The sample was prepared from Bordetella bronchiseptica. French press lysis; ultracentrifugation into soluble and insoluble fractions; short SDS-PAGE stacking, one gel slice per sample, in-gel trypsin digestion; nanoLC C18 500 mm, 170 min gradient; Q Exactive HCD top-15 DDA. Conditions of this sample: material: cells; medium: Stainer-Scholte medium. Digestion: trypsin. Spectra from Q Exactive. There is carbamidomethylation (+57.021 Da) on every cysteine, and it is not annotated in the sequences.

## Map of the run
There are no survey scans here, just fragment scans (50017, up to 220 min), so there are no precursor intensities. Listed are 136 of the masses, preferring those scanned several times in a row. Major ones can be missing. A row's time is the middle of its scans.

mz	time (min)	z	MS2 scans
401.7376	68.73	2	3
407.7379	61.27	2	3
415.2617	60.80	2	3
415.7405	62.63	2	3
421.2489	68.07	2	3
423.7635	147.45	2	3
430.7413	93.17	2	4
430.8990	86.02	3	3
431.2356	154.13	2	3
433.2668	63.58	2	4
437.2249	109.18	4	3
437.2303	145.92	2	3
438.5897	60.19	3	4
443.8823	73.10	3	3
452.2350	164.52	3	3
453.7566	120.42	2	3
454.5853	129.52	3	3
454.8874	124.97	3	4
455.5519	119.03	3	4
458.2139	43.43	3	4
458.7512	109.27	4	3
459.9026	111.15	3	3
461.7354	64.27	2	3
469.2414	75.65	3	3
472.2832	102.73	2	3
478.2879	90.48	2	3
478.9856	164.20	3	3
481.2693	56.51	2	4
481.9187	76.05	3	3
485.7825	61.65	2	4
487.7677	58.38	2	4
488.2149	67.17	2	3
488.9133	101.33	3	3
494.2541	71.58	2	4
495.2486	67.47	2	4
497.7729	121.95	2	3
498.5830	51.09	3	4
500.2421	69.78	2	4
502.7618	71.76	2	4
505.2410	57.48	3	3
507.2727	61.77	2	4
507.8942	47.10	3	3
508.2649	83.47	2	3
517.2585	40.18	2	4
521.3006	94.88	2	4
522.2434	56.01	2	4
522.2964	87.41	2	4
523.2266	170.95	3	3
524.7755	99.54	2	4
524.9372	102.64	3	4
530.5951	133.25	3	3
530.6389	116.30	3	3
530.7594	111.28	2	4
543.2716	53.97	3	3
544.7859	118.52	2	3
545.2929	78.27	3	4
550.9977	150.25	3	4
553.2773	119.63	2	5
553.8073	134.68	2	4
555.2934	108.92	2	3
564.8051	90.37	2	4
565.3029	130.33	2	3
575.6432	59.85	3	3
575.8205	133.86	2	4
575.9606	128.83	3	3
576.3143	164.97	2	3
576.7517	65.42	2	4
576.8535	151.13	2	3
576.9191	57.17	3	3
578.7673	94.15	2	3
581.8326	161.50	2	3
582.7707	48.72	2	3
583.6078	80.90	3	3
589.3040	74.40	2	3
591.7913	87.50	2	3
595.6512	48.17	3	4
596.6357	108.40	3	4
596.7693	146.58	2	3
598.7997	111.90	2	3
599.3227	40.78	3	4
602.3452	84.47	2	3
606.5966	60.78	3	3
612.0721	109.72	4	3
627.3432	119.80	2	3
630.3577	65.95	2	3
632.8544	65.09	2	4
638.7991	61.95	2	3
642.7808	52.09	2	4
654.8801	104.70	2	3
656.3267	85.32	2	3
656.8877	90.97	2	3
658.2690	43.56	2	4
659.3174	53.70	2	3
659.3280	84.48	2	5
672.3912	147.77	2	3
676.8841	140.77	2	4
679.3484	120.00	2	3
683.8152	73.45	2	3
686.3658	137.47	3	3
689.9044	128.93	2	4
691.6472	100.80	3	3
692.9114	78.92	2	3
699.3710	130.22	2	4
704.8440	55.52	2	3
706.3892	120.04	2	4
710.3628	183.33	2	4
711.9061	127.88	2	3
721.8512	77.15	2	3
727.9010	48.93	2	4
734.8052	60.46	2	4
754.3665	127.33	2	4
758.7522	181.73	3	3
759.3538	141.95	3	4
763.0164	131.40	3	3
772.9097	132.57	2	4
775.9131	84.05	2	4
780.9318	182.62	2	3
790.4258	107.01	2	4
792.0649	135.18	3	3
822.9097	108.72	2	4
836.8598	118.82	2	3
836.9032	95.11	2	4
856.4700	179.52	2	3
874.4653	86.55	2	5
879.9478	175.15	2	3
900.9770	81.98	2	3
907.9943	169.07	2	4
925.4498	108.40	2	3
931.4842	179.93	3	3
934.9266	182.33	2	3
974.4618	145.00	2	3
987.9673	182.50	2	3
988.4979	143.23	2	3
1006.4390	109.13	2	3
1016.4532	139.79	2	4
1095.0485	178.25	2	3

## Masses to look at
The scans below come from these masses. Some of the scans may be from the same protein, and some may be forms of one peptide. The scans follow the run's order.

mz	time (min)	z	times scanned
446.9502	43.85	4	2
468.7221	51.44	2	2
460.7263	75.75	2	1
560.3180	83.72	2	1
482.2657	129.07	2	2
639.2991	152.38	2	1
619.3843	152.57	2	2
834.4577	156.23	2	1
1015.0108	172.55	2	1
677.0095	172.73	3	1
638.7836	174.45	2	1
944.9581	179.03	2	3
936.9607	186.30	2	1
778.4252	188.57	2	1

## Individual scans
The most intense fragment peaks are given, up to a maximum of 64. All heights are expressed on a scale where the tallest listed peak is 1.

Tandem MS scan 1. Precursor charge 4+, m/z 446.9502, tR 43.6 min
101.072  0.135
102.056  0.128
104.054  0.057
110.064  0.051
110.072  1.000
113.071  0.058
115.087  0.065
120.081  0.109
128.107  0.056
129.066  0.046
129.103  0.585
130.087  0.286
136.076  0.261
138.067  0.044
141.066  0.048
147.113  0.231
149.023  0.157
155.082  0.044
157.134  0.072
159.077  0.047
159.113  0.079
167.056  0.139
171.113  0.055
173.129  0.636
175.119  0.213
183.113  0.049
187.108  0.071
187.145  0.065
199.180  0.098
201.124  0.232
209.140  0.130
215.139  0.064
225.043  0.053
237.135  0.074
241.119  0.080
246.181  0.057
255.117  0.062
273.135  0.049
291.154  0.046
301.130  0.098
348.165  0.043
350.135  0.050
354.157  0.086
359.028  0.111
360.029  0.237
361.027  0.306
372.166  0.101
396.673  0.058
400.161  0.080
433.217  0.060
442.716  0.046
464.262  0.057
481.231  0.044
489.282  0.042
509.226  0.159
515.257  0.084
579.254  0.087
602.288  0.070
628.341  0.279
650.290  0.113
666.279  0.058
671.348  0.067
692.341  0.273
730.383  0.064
Marked peaks: none made
Peptide candidates: no peptide assigned

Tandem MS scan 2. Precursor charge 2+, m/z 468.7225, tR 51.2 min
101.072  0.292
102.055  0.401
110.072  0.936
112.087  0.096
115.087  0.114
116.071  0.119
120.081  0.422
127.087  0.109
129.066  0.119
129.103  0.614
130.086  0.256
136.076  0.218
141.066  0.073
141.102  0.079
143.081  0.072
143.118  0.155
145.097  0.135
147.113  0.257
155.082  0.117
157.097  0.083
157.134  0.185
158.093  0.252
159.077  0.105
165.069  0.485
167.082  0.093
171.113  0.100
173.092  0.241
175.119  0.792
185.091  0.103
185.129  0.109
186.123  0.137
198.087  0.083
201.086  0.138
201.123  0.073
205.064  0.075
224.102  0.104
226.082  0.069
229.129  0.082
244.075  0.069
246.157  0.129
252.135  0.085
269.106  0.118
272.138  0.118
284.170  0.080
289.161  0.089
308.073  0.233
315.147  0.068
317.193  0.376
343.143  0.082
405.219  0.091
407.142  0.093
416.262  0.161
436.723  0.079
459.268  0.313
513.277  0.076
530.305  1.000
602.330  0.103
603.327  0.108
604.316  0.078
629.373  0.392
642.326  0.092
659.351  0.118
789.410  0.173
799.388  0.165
Marked peaks:
  175.12 y1
  289.16 y2
  459.27 y4
  530.31 y5
  629.37 y6
  789.41 y7
  308.07 b2
  407.14 b3
  158.09 y1-NH3
  272.14 y2-NH3
  513.28 y5-NH3
  244.08 b2-CH4SO
  343.14 b3-CH4SO
  436.72 precursor-CH4SO++
  112.09 imm. R-NH3
Peptide candidates:
  M[Oxidation]CVAGLNR | 99%
From: Aromatic-amino-acid transaminase TyrB (tyrB, A0ABR4RGW2)

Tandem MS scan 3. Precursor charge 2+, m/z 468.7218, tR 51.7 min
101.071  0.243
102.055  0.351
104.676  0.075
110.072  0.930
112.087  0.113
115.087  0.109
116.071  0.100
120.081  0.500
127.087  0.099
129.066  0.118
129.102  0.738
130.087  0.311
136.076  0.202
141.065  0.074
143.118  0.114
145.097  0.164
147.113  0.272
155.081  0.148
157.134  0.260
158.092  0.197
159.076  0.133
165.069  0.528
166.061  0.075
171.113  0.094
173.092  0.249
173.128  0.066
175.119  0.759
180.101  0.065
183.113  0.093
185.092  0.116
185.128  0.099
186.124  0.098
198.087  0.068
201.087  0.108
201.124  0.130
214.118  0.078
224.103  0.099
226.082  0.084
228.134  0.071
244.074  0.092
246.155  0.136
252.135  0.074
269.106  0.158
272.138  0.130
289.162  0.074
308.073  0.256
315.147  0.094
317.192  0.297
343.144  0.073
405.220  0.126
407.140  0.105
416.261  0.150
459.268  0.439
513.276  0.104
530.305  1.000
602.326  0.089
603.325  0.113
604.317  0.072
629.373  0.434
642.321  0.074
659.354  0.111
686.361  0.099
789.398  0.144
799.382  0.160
Same precursor as scan 2. Shared peaks include scan 2's b2, b3, y1, y2, y4, y5, y6 and y7.
Marked peaks:
  175.12 y1
  289.16 y2
  459.27 y4
  530.31 y5
  629.37 y6
  789.40 y7
  308.07 b2
  407.14 b3
  158.09 y1-NH3
  272.14 y2-NH3
  513.28 y5-NH3
  244.07 b2-CH4SO
  343.14 b3-CH4SO
  228.13 int(VAG)
  112.09 imm. R-NH3
Peptide candidates:
  M[Oxidation]CVAGLNR | 99%
From: Aromatic-amino-acid transaminase TyrB (tyrB, A0ABR4RGW2)

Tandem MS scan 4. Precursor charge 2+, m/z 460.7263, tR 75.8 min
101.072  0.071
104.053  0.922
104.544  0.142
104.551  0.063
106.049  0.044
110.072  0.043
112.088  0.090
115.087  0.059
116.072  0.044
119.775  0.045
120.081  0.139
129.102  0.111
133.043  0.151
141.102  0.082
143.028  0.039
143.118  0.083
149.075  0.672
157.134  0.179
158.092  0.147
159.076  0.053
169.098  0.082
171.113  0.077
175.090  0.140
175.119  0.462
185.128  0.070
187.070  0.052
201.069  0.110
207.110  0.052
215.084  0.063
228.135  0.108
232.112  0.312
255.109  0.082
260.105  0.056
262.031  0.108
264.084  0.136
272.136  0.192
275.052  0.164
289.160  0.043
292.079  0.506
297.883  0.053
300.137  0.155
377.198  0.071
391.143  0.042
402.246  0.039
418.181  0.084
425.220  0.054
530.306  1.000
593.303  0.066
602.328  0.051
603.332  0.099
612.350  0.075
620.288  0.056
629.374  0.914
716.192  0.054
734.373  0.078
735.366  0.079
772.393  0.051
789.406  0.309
Relative to scan 3, the neutral mass is about 15.99 Da lighter. Recurring here: that scan's y1, y2, y5, y6 and y7. Shifted by that mass: that scan's b2 to 292.08.
Marked peaks:
  175.12 y1
  289.16 y2
  402.25 y3
  530.31 y5
  629.37 y6
  789.41 y7
  292.08 b2
  158.09 y1-NH3
  272.14 y2-NH3
  612.35 y6-NH3
  264.08 a2
  143.12 int(VA-CO)
  171.11 int(VA)
  228.14 int(LN)
  232.11 int(CV-CO)
  260.11 int(CV)
  104.05 imm. M
  112.09 imm. R-NH3
  133.04 imm. C(cam)
Peptide candidates:
  MCVAGLNR | 99%
From: Aromatic-amino-acid transaminase TyrB (tyrB, A0ABR4RGW2)

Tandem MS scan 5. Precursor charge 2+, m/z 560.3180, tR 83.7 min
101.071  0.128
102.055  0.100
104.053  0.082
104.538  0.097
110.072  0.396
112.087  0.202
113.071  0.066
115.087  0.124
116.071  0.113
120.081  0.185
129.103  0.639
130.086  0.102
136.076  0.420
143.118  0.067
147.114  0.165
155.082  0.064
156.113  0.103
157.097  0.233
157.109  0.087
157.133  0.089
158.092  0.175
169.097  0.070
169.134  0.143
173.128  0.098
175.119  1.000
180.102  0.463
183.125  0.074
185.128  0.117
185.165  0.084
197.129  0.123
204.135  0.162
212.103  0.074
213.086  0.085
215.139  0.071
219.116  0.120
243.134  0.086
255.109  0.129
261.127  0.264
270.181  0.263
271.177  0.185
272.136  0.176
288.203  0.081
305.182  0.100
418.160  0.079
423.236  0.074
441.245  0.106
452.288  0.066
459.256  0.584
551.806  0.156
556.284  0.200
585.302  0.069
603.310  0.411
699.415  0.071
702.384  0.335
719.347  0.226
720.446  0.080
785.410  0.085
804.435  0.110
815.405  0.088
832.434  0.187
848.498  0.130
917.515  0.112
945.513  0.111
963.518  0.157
Marked peaks:
  175.12 y1
  288.20 y2
  720.45 y6
  848.50 y7
  963.52 y8
  272.14 b2
  556.28 b5
  719.35 b6
  832.43 b7
  945.51 b8
  157.11 y1-H2O
  158.09 y1-NH3
  271.18 y2-NH3
  255.11 b2-NH3
  815.41 b7-NH3
  804.44 a7
  917.52 a8
  551.81 precursor-NH3++
  101.07 imm. Q
  112.09 imm. R-NH3
  136.08 imm. Y
Peptide candidates:
  RDQGVYLLR | 99%
From: Aromatic-amino-acid transaminase TyrB (tyrB, A0ABR4RGW2)
Probably mixed in: GVLM[Oxidation]VGSPGTGK (2+), giving y1 147.11, b2 157.10, y2 204.14, b3 270.18, y3 305.18, y5 459.26, y7 603.31, y8 702.38

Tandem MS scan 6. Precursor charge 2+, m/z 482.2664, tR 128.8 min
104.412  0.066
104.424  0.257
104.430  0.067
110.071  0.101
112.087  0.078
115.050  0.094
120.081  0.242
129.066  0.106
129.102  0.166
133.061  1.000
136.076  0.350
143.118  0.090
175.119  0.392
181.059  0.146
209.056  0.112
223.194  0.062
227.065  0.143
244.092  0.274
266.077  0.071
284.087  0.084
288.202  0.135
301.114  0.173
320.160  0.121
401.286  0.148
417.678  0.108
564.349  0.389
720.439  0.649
Compared with scan 5, this peptide measures about 156.10 Da lighter. The peaks in common include scan 5's y1, y2 and y6.
Marked peaks:
  175.12 y1
  288.20 y2
  401.29 y3
  564.35 y4
  720.44 y6
  244.09 b2
  301.11 b3
  227.07 b2-NH3
  284.09 b3-NH3
  320.16 int(GVY)
  112.09 imm. R-NH3
  136.08 imm. Y
Peptide candidates:
  DQGVYLLR | 99%
From: Aromatic-amino-acid transaminase TyrB (tyrB, A0ABR4RGW2)

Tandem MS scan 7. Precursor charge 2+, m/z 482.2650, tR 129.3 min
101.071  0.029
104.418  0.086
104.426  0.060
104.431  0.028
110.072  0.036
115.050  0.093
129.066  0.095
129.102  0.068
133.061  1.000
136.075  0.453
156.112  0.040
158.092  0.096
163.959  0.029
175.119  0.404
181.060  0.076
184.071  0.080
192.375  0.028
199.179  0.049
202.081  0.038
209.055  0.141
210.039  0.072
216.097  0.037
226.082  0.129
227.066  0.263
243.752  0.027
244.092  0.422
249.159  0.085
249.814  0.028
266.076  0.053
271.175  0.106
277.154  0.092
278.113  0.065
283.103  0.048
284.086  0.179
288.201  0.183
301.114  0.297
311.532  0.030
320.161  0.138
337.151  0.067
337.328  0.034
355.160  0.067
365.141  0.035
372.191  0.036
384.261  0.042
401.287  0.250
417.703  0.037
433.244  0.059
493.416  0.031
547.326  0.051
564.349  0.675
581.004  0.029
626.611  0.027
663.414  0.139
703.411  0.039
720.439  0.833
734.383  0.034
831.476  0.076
Same precursor as scan 6. Shared peaks include that scan's b2, b3, y1, y2, y3, y4 and y6.
Marked peaks:
  175.12 y1
  288.20 y2
  401.29 y3
  564.35 y4
  663.41 y5
  720.44 y6
  244.09 b2
  301.11 b3
  158.09 y1-NH3
  271.18 y2-NH3
  384.26 y3-NH3
  547.33 y4-NH3
  703.41 y6-NH3
  831.48 y7-NH3
  226.08 b2-H2O
  227.07 b2-NH3
  283.10 b3-H2O
  284.09 b3-NH3
  216.10 a2
  249.16 int(YL-CO)
  277.15 int(YL)
  320.16 int(GVY)
  433.24 int(GVYL)
  101.07 imm. Q
  136.08 imm. Y
Peptide candidates:
  DQGVYLLR | 99%
From: Aromatic-amino-acid transaminase TyrB (tyrB, A0ABR4RGW2)

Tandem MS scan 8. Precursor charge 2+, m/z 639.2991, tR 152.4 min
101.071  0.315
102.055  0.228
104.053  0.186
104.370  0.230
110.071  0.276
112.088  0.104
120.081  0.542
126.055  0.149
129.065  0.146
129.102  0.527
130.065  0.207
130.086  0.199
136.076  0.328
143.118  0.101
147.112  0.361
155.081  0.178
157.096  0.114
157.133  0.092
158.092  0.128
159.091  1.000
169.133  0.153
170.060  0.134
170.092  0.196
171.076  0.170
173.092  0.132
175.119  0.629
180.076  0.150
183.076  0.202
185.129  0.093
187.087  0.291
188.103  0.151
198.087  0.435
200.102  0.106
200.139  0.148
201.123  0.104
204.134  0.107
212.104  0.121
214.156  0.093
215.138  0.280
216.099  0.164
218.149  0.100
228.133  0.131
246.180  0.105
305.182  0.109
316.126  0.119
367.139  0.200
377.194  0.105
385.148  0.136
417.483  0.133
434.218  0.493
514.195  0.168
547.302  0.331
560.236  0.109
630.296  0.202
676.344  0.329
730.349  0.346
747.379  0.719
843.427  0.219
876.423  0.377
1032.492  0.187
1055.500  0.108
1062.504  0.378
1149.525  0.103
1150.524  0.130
Marked peaks:
  175.12 y1
  377.19 y3
  434.22 y4
  547.30 y5
  676.34 y6
  747.38 y7
  876.42 y8
  1062.50 y9
  1149.53 y10
  216.10 b2
  158.09 y1-NH3
  730.35 y7-NH3
  198.09 b2-H2O
  385.15 b3-NH3
  514.20 b4-NH3
  101.07 a1
  188.10 a2
  630.30 precursor-H2O++
  129.07 int(GA)
  316.13 int(WE)
  102.06 imm. E
  104.05 imm. M
  112.09 imm. R-NH3
  159.09 imm. W
  1150.52 y10 isotope
Peptide candidates:
  QSWEAELGAMR | 99%
From: Aromatic-amino-acid transaminase TyrB (tyrB, A0ABR4RGW2)

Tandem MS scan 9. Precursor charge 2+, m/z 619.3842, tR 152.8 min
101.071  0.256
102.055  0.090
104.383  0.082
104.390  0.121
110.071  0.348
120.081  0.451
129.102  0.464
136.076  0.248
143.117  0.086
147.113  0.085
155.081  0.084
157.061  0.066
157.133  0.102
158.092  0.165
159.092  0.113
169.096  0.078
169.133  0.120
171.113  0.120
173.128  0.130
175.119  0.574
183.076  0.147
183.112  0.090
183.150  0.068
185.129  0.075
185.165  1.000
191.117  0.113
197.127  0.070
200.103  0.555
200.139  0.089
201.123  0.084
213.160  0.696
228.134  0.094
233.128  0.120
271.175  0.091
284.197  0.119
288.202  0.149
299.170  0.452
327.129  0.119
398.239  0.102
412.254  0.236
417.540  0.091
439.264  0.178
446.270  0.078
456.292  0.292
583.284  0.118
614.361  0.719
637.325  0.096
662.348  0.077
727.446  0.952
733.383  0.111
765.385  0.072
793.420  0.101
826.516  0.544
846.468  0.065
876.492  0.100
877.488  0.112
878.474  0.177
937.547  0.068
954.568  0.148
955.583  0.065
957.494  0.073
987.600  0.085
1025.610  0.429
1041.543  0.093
Marked peaks:
  175.12 y1
  288.20 y2
  456.29 y4
  614.36 y6
  727.45 y7
  826.52 y8
  954.57 y9
  1025.61 y10
  213.16 b2
  284.20 b3
  412.25 b4
  158.09 y1-NH3
  271.18 y2-NH3
  439.26 y4-NH3
  299.17 y6-NH3++
  937.55 y9-NH3
  185.17 a2
  143.12 int(VA-CO)
  157.13 int(AL-CO)
  169.10 int(PA)
  171.11 int(VA)
  185.13 int(AL)
  200.10 int(AQ)
  200.14 int(QV-CO)
  228.13 int(QV)
  398.24 int(VAQV)
  101.07 imm. Q
Peptide candidates:
  IVAQVLGTPALR | 99%
From: Aromatic-amino-acid transaminase TyrB (tyrB, A0ABR4RGW2)

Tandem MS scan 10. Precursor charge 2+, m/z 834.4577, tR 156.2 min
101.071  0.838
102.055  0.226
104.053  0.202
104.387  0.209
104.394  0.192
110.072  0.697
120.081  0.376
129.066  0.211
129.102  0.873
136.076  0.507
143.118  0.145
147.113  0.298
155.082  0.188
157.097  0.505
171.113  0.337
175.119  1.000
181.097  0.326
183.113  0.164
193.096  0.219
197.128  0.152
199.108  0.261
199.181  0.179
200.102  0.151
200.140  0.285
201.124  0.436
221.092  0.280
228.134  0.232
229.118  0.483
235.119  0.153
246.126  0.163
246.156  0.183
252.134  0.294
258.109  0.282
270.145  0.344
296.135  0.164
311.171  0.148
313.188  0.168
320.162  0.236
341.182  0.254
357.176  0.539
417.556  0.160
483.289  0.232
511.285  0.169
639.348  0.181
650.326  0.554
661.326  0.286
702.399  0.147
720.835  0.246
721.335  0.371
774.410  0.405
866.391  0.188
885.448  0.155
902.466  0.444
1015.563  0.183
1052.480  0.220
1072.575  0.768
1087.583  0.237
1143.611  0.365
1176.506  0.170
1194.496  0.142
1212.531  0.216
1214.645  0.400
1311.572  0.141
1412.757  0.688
Marked peaks:
  175.12 y1
  246.16 y2
  661.33 y6
  774.41 y7
  902.47 y8
  1072.58 y10
  1143.61 y11
  1214.65 y12
  1412.76 y14
  157.10 b2
  885.45 y8-NH3
  129.10 a2
  200.10 int(AAG)
  252.13 int(PTA-H2O)
  270.15 int(PTA)
  313.19 int(AAGL)
  341.18 int(PTAA)
  511.29 int(PTAAGL)
  101.07 imm. Q
  102.06 imm. E
Peptide candidates:
  GVVPTAAGLQLSEQAAR | 99%
From: LysR substrate-binding domain protein (L490_0730, A0ABR4RGD7)

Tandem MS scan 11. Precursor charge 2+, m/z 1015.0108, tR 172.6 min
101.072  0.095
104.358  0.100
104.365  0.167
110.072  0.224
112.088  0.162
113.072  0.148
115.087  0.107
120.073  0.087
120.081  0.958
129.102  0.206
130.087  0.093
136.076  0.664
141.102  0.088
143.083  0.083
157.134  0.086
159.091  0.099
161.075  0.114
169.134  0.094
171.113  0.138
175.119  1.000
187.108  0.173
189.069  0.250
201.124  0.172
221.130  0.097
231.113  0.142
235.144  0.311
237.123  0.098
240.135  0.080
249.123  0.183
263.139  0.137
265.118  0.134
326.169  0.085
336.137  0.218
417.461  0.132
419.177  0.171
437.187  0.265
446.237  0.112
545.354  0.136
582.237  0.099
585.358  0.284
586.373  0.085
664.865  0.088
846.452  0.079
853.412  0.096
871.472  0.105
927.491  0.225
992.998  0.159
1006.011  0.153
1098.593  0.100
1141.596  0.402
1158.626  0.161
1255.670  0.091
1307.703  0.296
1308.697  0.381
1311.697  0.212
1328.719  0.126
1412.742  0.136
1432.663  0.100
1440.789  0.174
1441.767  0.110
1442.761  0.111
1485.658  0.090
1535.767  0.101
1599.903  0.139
Marked peaks:
  175.12 y1
  545.35 y4
  1158.63 y10
  1328.72 y12
  664.87 y12++
  189.07 b2
  336.14 b3
  437.19 b4
  1141.60 y10-NH3
  1311.70 y12-NH3
  1412.74 y13-NH3
  419.18 b4-H2O
  582.24 b5-H2O
  161.08 a2
  1006.01 precursor-H2O++
  171.11 int(GL)
  221.13 int(FT-CO)
  231.11 int(FT-H2O)
  237.12 int(TY-CO)
  249.12 int(FT)
  265.12 int(TY)
  101.07 imm. Q
  112.09 imm. R-NH3
  120.08 imm. F
  136.08 imm. Y
Peptide candidates:
  GMFTYTGLGAEQVETLRR | 90%
From: Aromatic-amino-acid transaminase TyrB (tyrB, A0ABR4RGW2)

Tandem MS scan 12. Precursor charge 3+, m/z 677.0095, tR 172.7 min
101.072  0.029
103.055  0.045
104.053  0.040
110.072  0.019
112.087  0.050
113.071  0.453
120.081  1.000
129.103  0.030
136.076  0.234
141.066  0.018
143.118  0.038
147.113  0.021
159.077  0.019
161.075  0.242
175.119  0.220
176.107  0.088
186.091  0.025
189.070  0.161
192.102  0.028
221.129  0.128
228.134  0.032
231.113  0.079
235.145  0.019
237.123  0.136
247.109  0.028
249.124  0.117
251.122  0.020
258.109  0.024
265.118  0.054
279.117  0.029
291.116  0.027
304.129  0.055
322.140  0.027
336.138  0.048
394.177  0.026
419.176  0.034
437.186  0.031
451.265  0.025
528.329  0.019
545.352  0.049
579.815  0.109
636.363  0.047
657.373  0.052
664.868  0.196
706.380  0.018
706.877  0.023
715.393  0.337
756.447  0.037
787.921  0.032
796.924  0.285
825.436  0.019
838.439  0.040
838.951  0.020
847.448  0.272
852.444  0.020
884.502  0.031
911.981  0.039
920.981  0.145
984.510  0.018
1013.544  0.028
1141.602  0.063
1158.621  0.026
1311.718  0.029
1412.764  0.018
The same neutral mass as scan 11, in a different charge state and at about the same time. Recurring here: that scan's b2, b3, b4, y1, y4, y10 and y12++.
Marked peaks:
  175.12 y1
  545.35 y4
  451.27 y7++
  1158.62 y10
  579.82 y10++
  636.36 y11++
  664.87 y12++
  715.39 y13++
  796.92 y14++
  847.45 y15++
  920.98 y16++
  189.07 b2
  336.14 b3
  437.19 b4
  528.33 y4-NH3
  657.37 y5-NH3
  884.50 y7-NH3
  1013.54 y8-NH3
  1141.60 y10-NH3
  706.38 y13-H2O++
  706.88 y13-NH3++
  787.92 y14-H2O++
  838.44 y15-H2O++
  911.98 y16-H2O++
  419.18 b4-H2O
  161.08 a2
  141.07 int(TG-H2O)
  159.08 int(TG)
  221.13 int(FT-CO)
  228.13 int(QV)
  231.11 int(FT-H2O)
  237.12 int(TY-CO)
  247.11 int(TY-H2O)
  249.12 int(FT)
  251.12 int(MF-CO)
  258.11 int(EQ)
  265.12 int(TY)
  279.12 int(MF)
  304.13 int(YTG-H2O)
  322.14 int(YTG)
  101.07 imm. Q
  104.05 imm. M
  112.09 imm. R-NH3
  120.08 imm. F
  136.08 imm. Y
Peptide candidates:
  GMFTYTGLGAEQVETLRR | 99%
From: Aromatic-amino-acid transaminase TyrB (tyrB, A0ABR4RGW2)

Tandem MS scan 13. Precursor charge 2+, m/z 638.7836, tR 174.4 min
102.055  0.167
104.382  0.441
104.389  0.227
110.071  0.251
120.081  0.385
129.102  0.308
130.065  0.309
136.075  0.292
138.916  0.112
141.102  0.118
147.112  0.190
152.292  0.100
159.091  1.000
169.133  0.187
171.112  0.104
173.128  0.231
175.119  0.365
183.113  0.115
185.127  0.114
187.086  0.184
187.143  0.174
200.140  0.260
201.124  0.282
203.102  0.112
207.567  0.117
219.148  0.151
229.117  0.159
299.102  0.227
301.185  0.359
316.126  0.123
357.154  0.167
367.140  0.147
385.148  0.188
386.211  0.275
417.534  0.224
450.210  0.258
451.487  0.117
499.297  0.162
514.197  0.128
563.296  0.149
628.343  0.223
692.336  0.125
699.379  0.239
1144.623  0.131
Marked peaks:
  175.12 y1
  450.21 y4
  563.30 y5
  692.34 y6
  385.15 b3
  514.20 b4
  386.21 y4-CH4SO
  499.30 y5-CH4SO
  628.34 y6-CH4SO
  699.38 y7-CH4SO
  367.14 b3-H2O
  357.15 a3
  102.06 imm. E
  159.09 imm. W
Peptide candidates:
  [Gln->pyro-Glu]-QSWEAELGAM[Oxidation]R | 99%
From: Aromatic-amino-acid transaminase TyrB (tyrB, A0ABR4RGW2)

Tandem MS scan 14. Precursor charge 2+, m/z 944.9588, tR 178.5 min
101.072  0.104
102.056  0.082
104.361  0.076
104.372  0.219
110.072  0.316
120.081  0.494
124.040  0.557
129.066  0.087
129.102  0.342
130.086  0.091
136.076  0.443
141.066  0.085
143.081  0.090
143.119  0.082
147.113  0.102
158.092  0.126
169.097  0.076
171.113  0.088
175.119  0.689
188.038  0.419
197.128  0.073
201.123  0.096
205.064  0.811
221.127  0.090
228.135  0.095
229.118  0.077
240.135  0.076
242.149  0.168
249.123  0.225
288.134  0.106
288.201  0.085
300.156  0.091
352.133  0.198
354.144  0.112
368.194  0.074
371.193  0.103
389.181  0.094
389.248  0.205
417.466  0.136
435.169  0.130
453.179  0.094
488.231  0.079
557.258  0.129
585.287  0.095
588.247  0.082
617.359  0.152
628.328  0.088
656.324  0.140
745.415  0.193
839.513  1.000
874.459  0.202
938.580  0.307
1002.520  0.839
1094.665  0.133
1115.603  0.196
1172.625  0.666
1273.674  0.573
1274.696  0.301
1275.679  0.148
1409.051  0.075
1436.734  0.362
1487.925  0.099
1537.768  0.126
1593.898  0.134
Marked peaks:
  175.12 y1
  288.20 y2
  389.25 y3
  617.36 y5
  745.42 y6
  874.46 y7
  1002.52 y9
  1115.60 y10
  1172.63 y11
  1273.67 y12
  1436.73 y13
  1537.77 y14
  205.06 b2
  352.13 b3
  453.18 b4
  158.09 y1-NH3
  628.33 y12-H2O++
  141.07 b2-CH4SO
  288.13 b3-CH4SO
  389.18 b4-CH4SO
  435.17 b4-H2O
  129.07 int(GA)
  143.12 int(GL-CO)
  171.11 int(GL)
  201.12 int(VE-CO)
  221.13 int(FT-CO)
  228.14 int(QV)
  229.12 int(VE)
  242.15 int(LGA)
  249.12 int(FT)
  371.19 int(LGAE)
  101.07 imm. Q
  102.06 imm. E
  120.08 imm. F
  136.08 imm. Y
Peptide candidates:
  GM[Oxidation]FTYTGLGAEQVETLR | 99%
From: Aromatic-amino-acid transaminase TyrB (tyrB, A0ABR4RGW2)

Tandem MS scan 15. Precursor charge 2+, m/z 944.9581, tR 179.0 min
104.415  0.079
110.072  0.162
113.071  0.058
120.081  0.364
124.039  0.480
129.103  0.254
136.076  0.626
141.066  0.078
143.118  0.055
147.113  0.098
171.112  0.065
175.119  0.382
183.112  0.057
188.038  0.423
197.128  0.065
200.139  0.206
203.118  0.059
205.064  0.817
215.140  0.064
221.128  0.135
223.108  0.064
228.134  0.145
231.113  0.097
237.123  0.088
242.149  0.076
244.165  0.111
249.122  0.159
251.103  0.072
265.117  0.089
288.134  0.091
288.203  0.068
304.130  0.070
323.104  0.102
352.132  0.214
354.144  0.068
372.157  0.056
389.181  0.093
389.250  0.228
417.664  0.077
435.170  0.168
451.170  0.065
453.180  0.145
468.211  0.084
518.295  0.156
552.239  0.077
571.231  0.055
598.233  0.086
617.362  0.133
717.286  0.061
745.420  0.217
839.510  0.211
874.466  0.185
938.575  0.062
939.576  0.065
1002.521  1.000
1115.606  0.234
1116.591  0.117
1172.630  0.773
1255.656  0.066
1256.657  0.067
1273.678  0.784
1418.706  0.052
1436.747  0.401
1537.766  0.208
The same precursor as scan 14. Shared peaks include scan 14's y6, y7, y9, y10, y11, y12, y13 and y14.
Marked peaks:
  175.12 y1
  288.20 y2
  389.25 y3
  518.30 y4
  617.36 y5
  745.42 y6
  874.47 y7
  1002.52 y9
  1115.61 y10
  1172.63 y11
  1273.68 y12
  1436.75 y13
  1537.77 y14
  205.06 b2
  352.13 b3
  453.18 b4
  717.29 b6
  1255.66 y12-H2O
  1256.66 y12-NH3
  141.07 b2-CH4SO
  288.13 b3-CH4SO
  389.18 b4-CH4SO
  435.17 b4-H2O
  598.23 b5-H2O
  143.12 int(GL-CO)
  171.11 int(GL)
  197.13 int(TL-H2O)
  200.14 int(QV-CO)
  215.14 int(TL)
  221.13 int(FT-CO)
  228.13 int(QV)
  231.11 int(FT-H2O)
  237.12 int(TY-CO)
  242.15 int(LGA)
  249.12 int(FT)
  265.12 int(TY)
  120.08 imm. F
  136.08 imm. Y
Peptide candidates:
  GM[Oxidation]FTYTGLGAEQVETLR | 99%
From: Aromatic-amino-acid transaminase TyrB (tyrB, A0ABR4RGW2)

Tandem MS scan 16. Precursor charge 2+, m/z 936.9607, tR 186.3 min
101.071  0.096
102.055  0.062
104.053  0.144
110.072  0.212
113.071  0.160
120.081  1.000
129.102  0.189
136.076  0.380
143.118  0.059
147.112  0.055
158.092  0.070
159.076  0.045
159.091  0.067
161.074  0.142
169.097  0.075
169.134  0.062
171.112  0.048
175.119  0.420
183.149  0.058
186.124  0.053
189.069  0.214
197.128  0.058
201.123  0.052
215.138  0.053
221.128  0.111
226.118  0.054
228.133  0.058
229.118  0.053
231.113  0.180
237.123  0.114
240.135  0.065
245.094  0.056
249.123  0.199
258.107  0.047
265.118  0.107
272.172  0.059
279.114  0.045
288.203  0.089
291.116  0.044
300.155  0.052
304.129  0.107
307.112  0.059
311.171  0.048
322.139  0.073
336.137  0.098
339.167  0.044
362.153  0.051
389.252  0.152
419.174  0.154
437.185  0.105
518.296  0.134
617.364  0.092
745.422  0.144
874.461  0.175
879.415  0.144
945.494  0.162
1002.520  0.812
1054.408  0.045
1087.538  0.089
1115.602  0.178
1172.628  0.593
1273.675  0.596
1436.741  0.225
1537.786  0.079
Compared with scan 15, the neutral mass is about 15.99 Da lighter. The peaks in common include scan 15's y6, y7, y9, y10, y11, y12, y13 and y14. Moved by the same mass: scan 15's b2 to 189.07, b3 to 336.14, b4 to 437.19.
Marked peaks:
  175.12 y1
  288.20 y2
  389.25 y3
  518.30 y4
  617.36 y5
  745.42 y6
  874.46 y7
  945.49 y8
  1002.52 y9
  1115.60 y10
  1172.63 y11
  1273.68 y12
  1436.74 y13
  1537.79 y14
  189.07 b2
  336.14 b3
  437.19 b4
  158.09 y1-NH3
  419.17 b4-H2O
  161.07 a2
  143.12 int(GL-CO)
  159.08 int(TG)
  171.11 int(GL)
  197.13 int(TL-H2O)
  201.12 int(VE-CO)
  215.14 int(TL)
  221.13 int(FT-CO)
  228.13 int(QV)
  229.12 int(VE)
  231.11 int(FT-H2O)
  237.12 int(TY-CO)
  249.12 int(FT)
  258.11 int(EQ)
  265.12 int(TY)
  279.11 int(MF)
  304.13 int(YTG-H2O)
  322.14 int(YTG)
  101.07 imm. Q
  102.06 imm. E
  104.05 imm. M
  120.08 imm. F
  136.08 imm. Y
Peptide candidates:
  GMFTYTGLGAEQVETLR | 99%
From: Aromatic-amino-acid transaminase TyrB (tyrB, A0ABR4RGW2)

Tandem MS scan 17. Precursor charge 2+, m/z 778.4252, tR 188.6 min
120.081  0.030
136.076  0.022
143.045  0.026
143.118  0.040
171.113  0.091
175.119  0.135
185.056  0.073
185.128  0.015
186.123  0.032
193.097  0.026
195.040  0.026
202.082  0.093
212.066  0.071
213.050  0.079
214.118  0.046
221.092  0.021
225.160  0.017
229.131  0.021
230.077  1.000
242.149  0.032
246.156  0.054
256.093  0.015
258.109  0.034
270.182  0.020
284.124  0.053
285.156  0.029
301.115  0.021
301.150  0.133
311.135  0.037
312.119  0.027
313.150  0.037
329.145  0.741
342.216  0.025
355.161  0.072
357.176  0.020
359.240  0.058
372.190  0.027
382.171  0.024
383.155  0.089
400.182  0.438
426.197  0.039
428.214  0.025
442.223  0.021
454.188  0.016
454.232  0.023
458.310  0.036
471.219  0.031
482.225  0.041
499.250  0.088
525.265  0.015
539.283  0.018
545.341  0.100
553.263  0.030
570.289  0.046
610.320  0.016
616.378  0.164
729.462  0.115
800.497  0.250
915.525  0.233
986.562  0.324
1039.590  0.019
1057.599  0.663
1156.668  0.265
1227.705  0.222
Marked peaks:
  175.12 y1
  246.16 y2
  359.24 y3
  458.31 y4
  545.34 y5
  616.38 y6
  729.46 y7
  800.50 y8
  915.53 y9
  986.56 y10
  1057.60 y11
  1156.67 y12
  1227.71 y13
  230.08 b2
  329.15 b3
  400.18 b4
  499.25 b5
  570.29 b6
  229.13 y2-NH3
  342.22 y3-NH3
  1039.59 y11-H2O
  212.07 b2-H2O
  213.05 b2-NH3
  311.14 b3-H2O
  312.12 b3-NH3
  382.17 b4-H2O
  383.16 b4-NH3
  482.23 b5-NH3
  553.26 b6-NH3
  202.08 a2
  301.15 a3
  372.19 a4
  143.12 int(VA-CO)
  171.11 int(VA)
  185.13 int(AI)
  186.12 int(NV-CO)
  214.12 int(NV)
  242.15 int(AVA)
  258.11 int(AAD)
  270.18 int(VAV)
  285.16 int(NVA)
  357.18 int(VAAD)
Peptide candidates:
  DNVAVAADAIASVLAR | 99%
From: Aromatic-amino-acid transaminase TyrB (tyrB, A0ABR4RGW2)

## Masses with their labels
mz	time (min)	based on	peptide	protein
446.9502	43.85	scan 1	no label	-
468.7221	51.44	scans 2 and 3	M[Oxidation]CVAGLNR	tyrB
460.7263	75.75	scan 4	MCVAGLNR	tyrB
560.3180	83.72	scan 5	RDQGVYLLR	tyrB
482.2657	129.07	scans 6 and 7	DQGVYLLR	tyrB
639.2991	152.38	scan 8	QSWEAELGAMR	tyrB
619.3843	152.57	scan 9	IVAQVLGTPALR	tyrB
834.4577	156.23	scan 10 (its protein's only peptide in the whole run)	GVVPTAAGLQLSEQAAR	LysR substrate-binding domain protein (A0ABR4RGD7) (rests on one peptide)
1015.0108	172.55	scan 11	GMFTYTGLGAEQVETLRR	tyrB
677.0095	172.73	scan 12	GMFTYTGLGAEQVETLRR	tyrB
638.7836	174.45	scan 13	[Gln->pyro-Glu]-QSWEAELGAM[Oxidation]R	tyrB
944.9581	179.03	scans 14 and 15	GM[Oxidation]FTYTGLGAEQVETLR	tyrB
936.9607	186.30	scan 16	GMFTYTGLGAEQVETLR	tyrB
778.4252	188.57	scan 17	DNVAVAADAIASVLAR	tyrB

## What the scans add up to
- Scans 2, 3, 4, 5, 6, 7, 8, 9, 11, 12, 13, 14, 15, 16 and 17: 8 peptides of Aromatic-amino-acid transaminase TyrB (tyrB, A0ABR4RGW2). These scans cover residues 293-315, 346-371 and 375-398 of its 399 residues.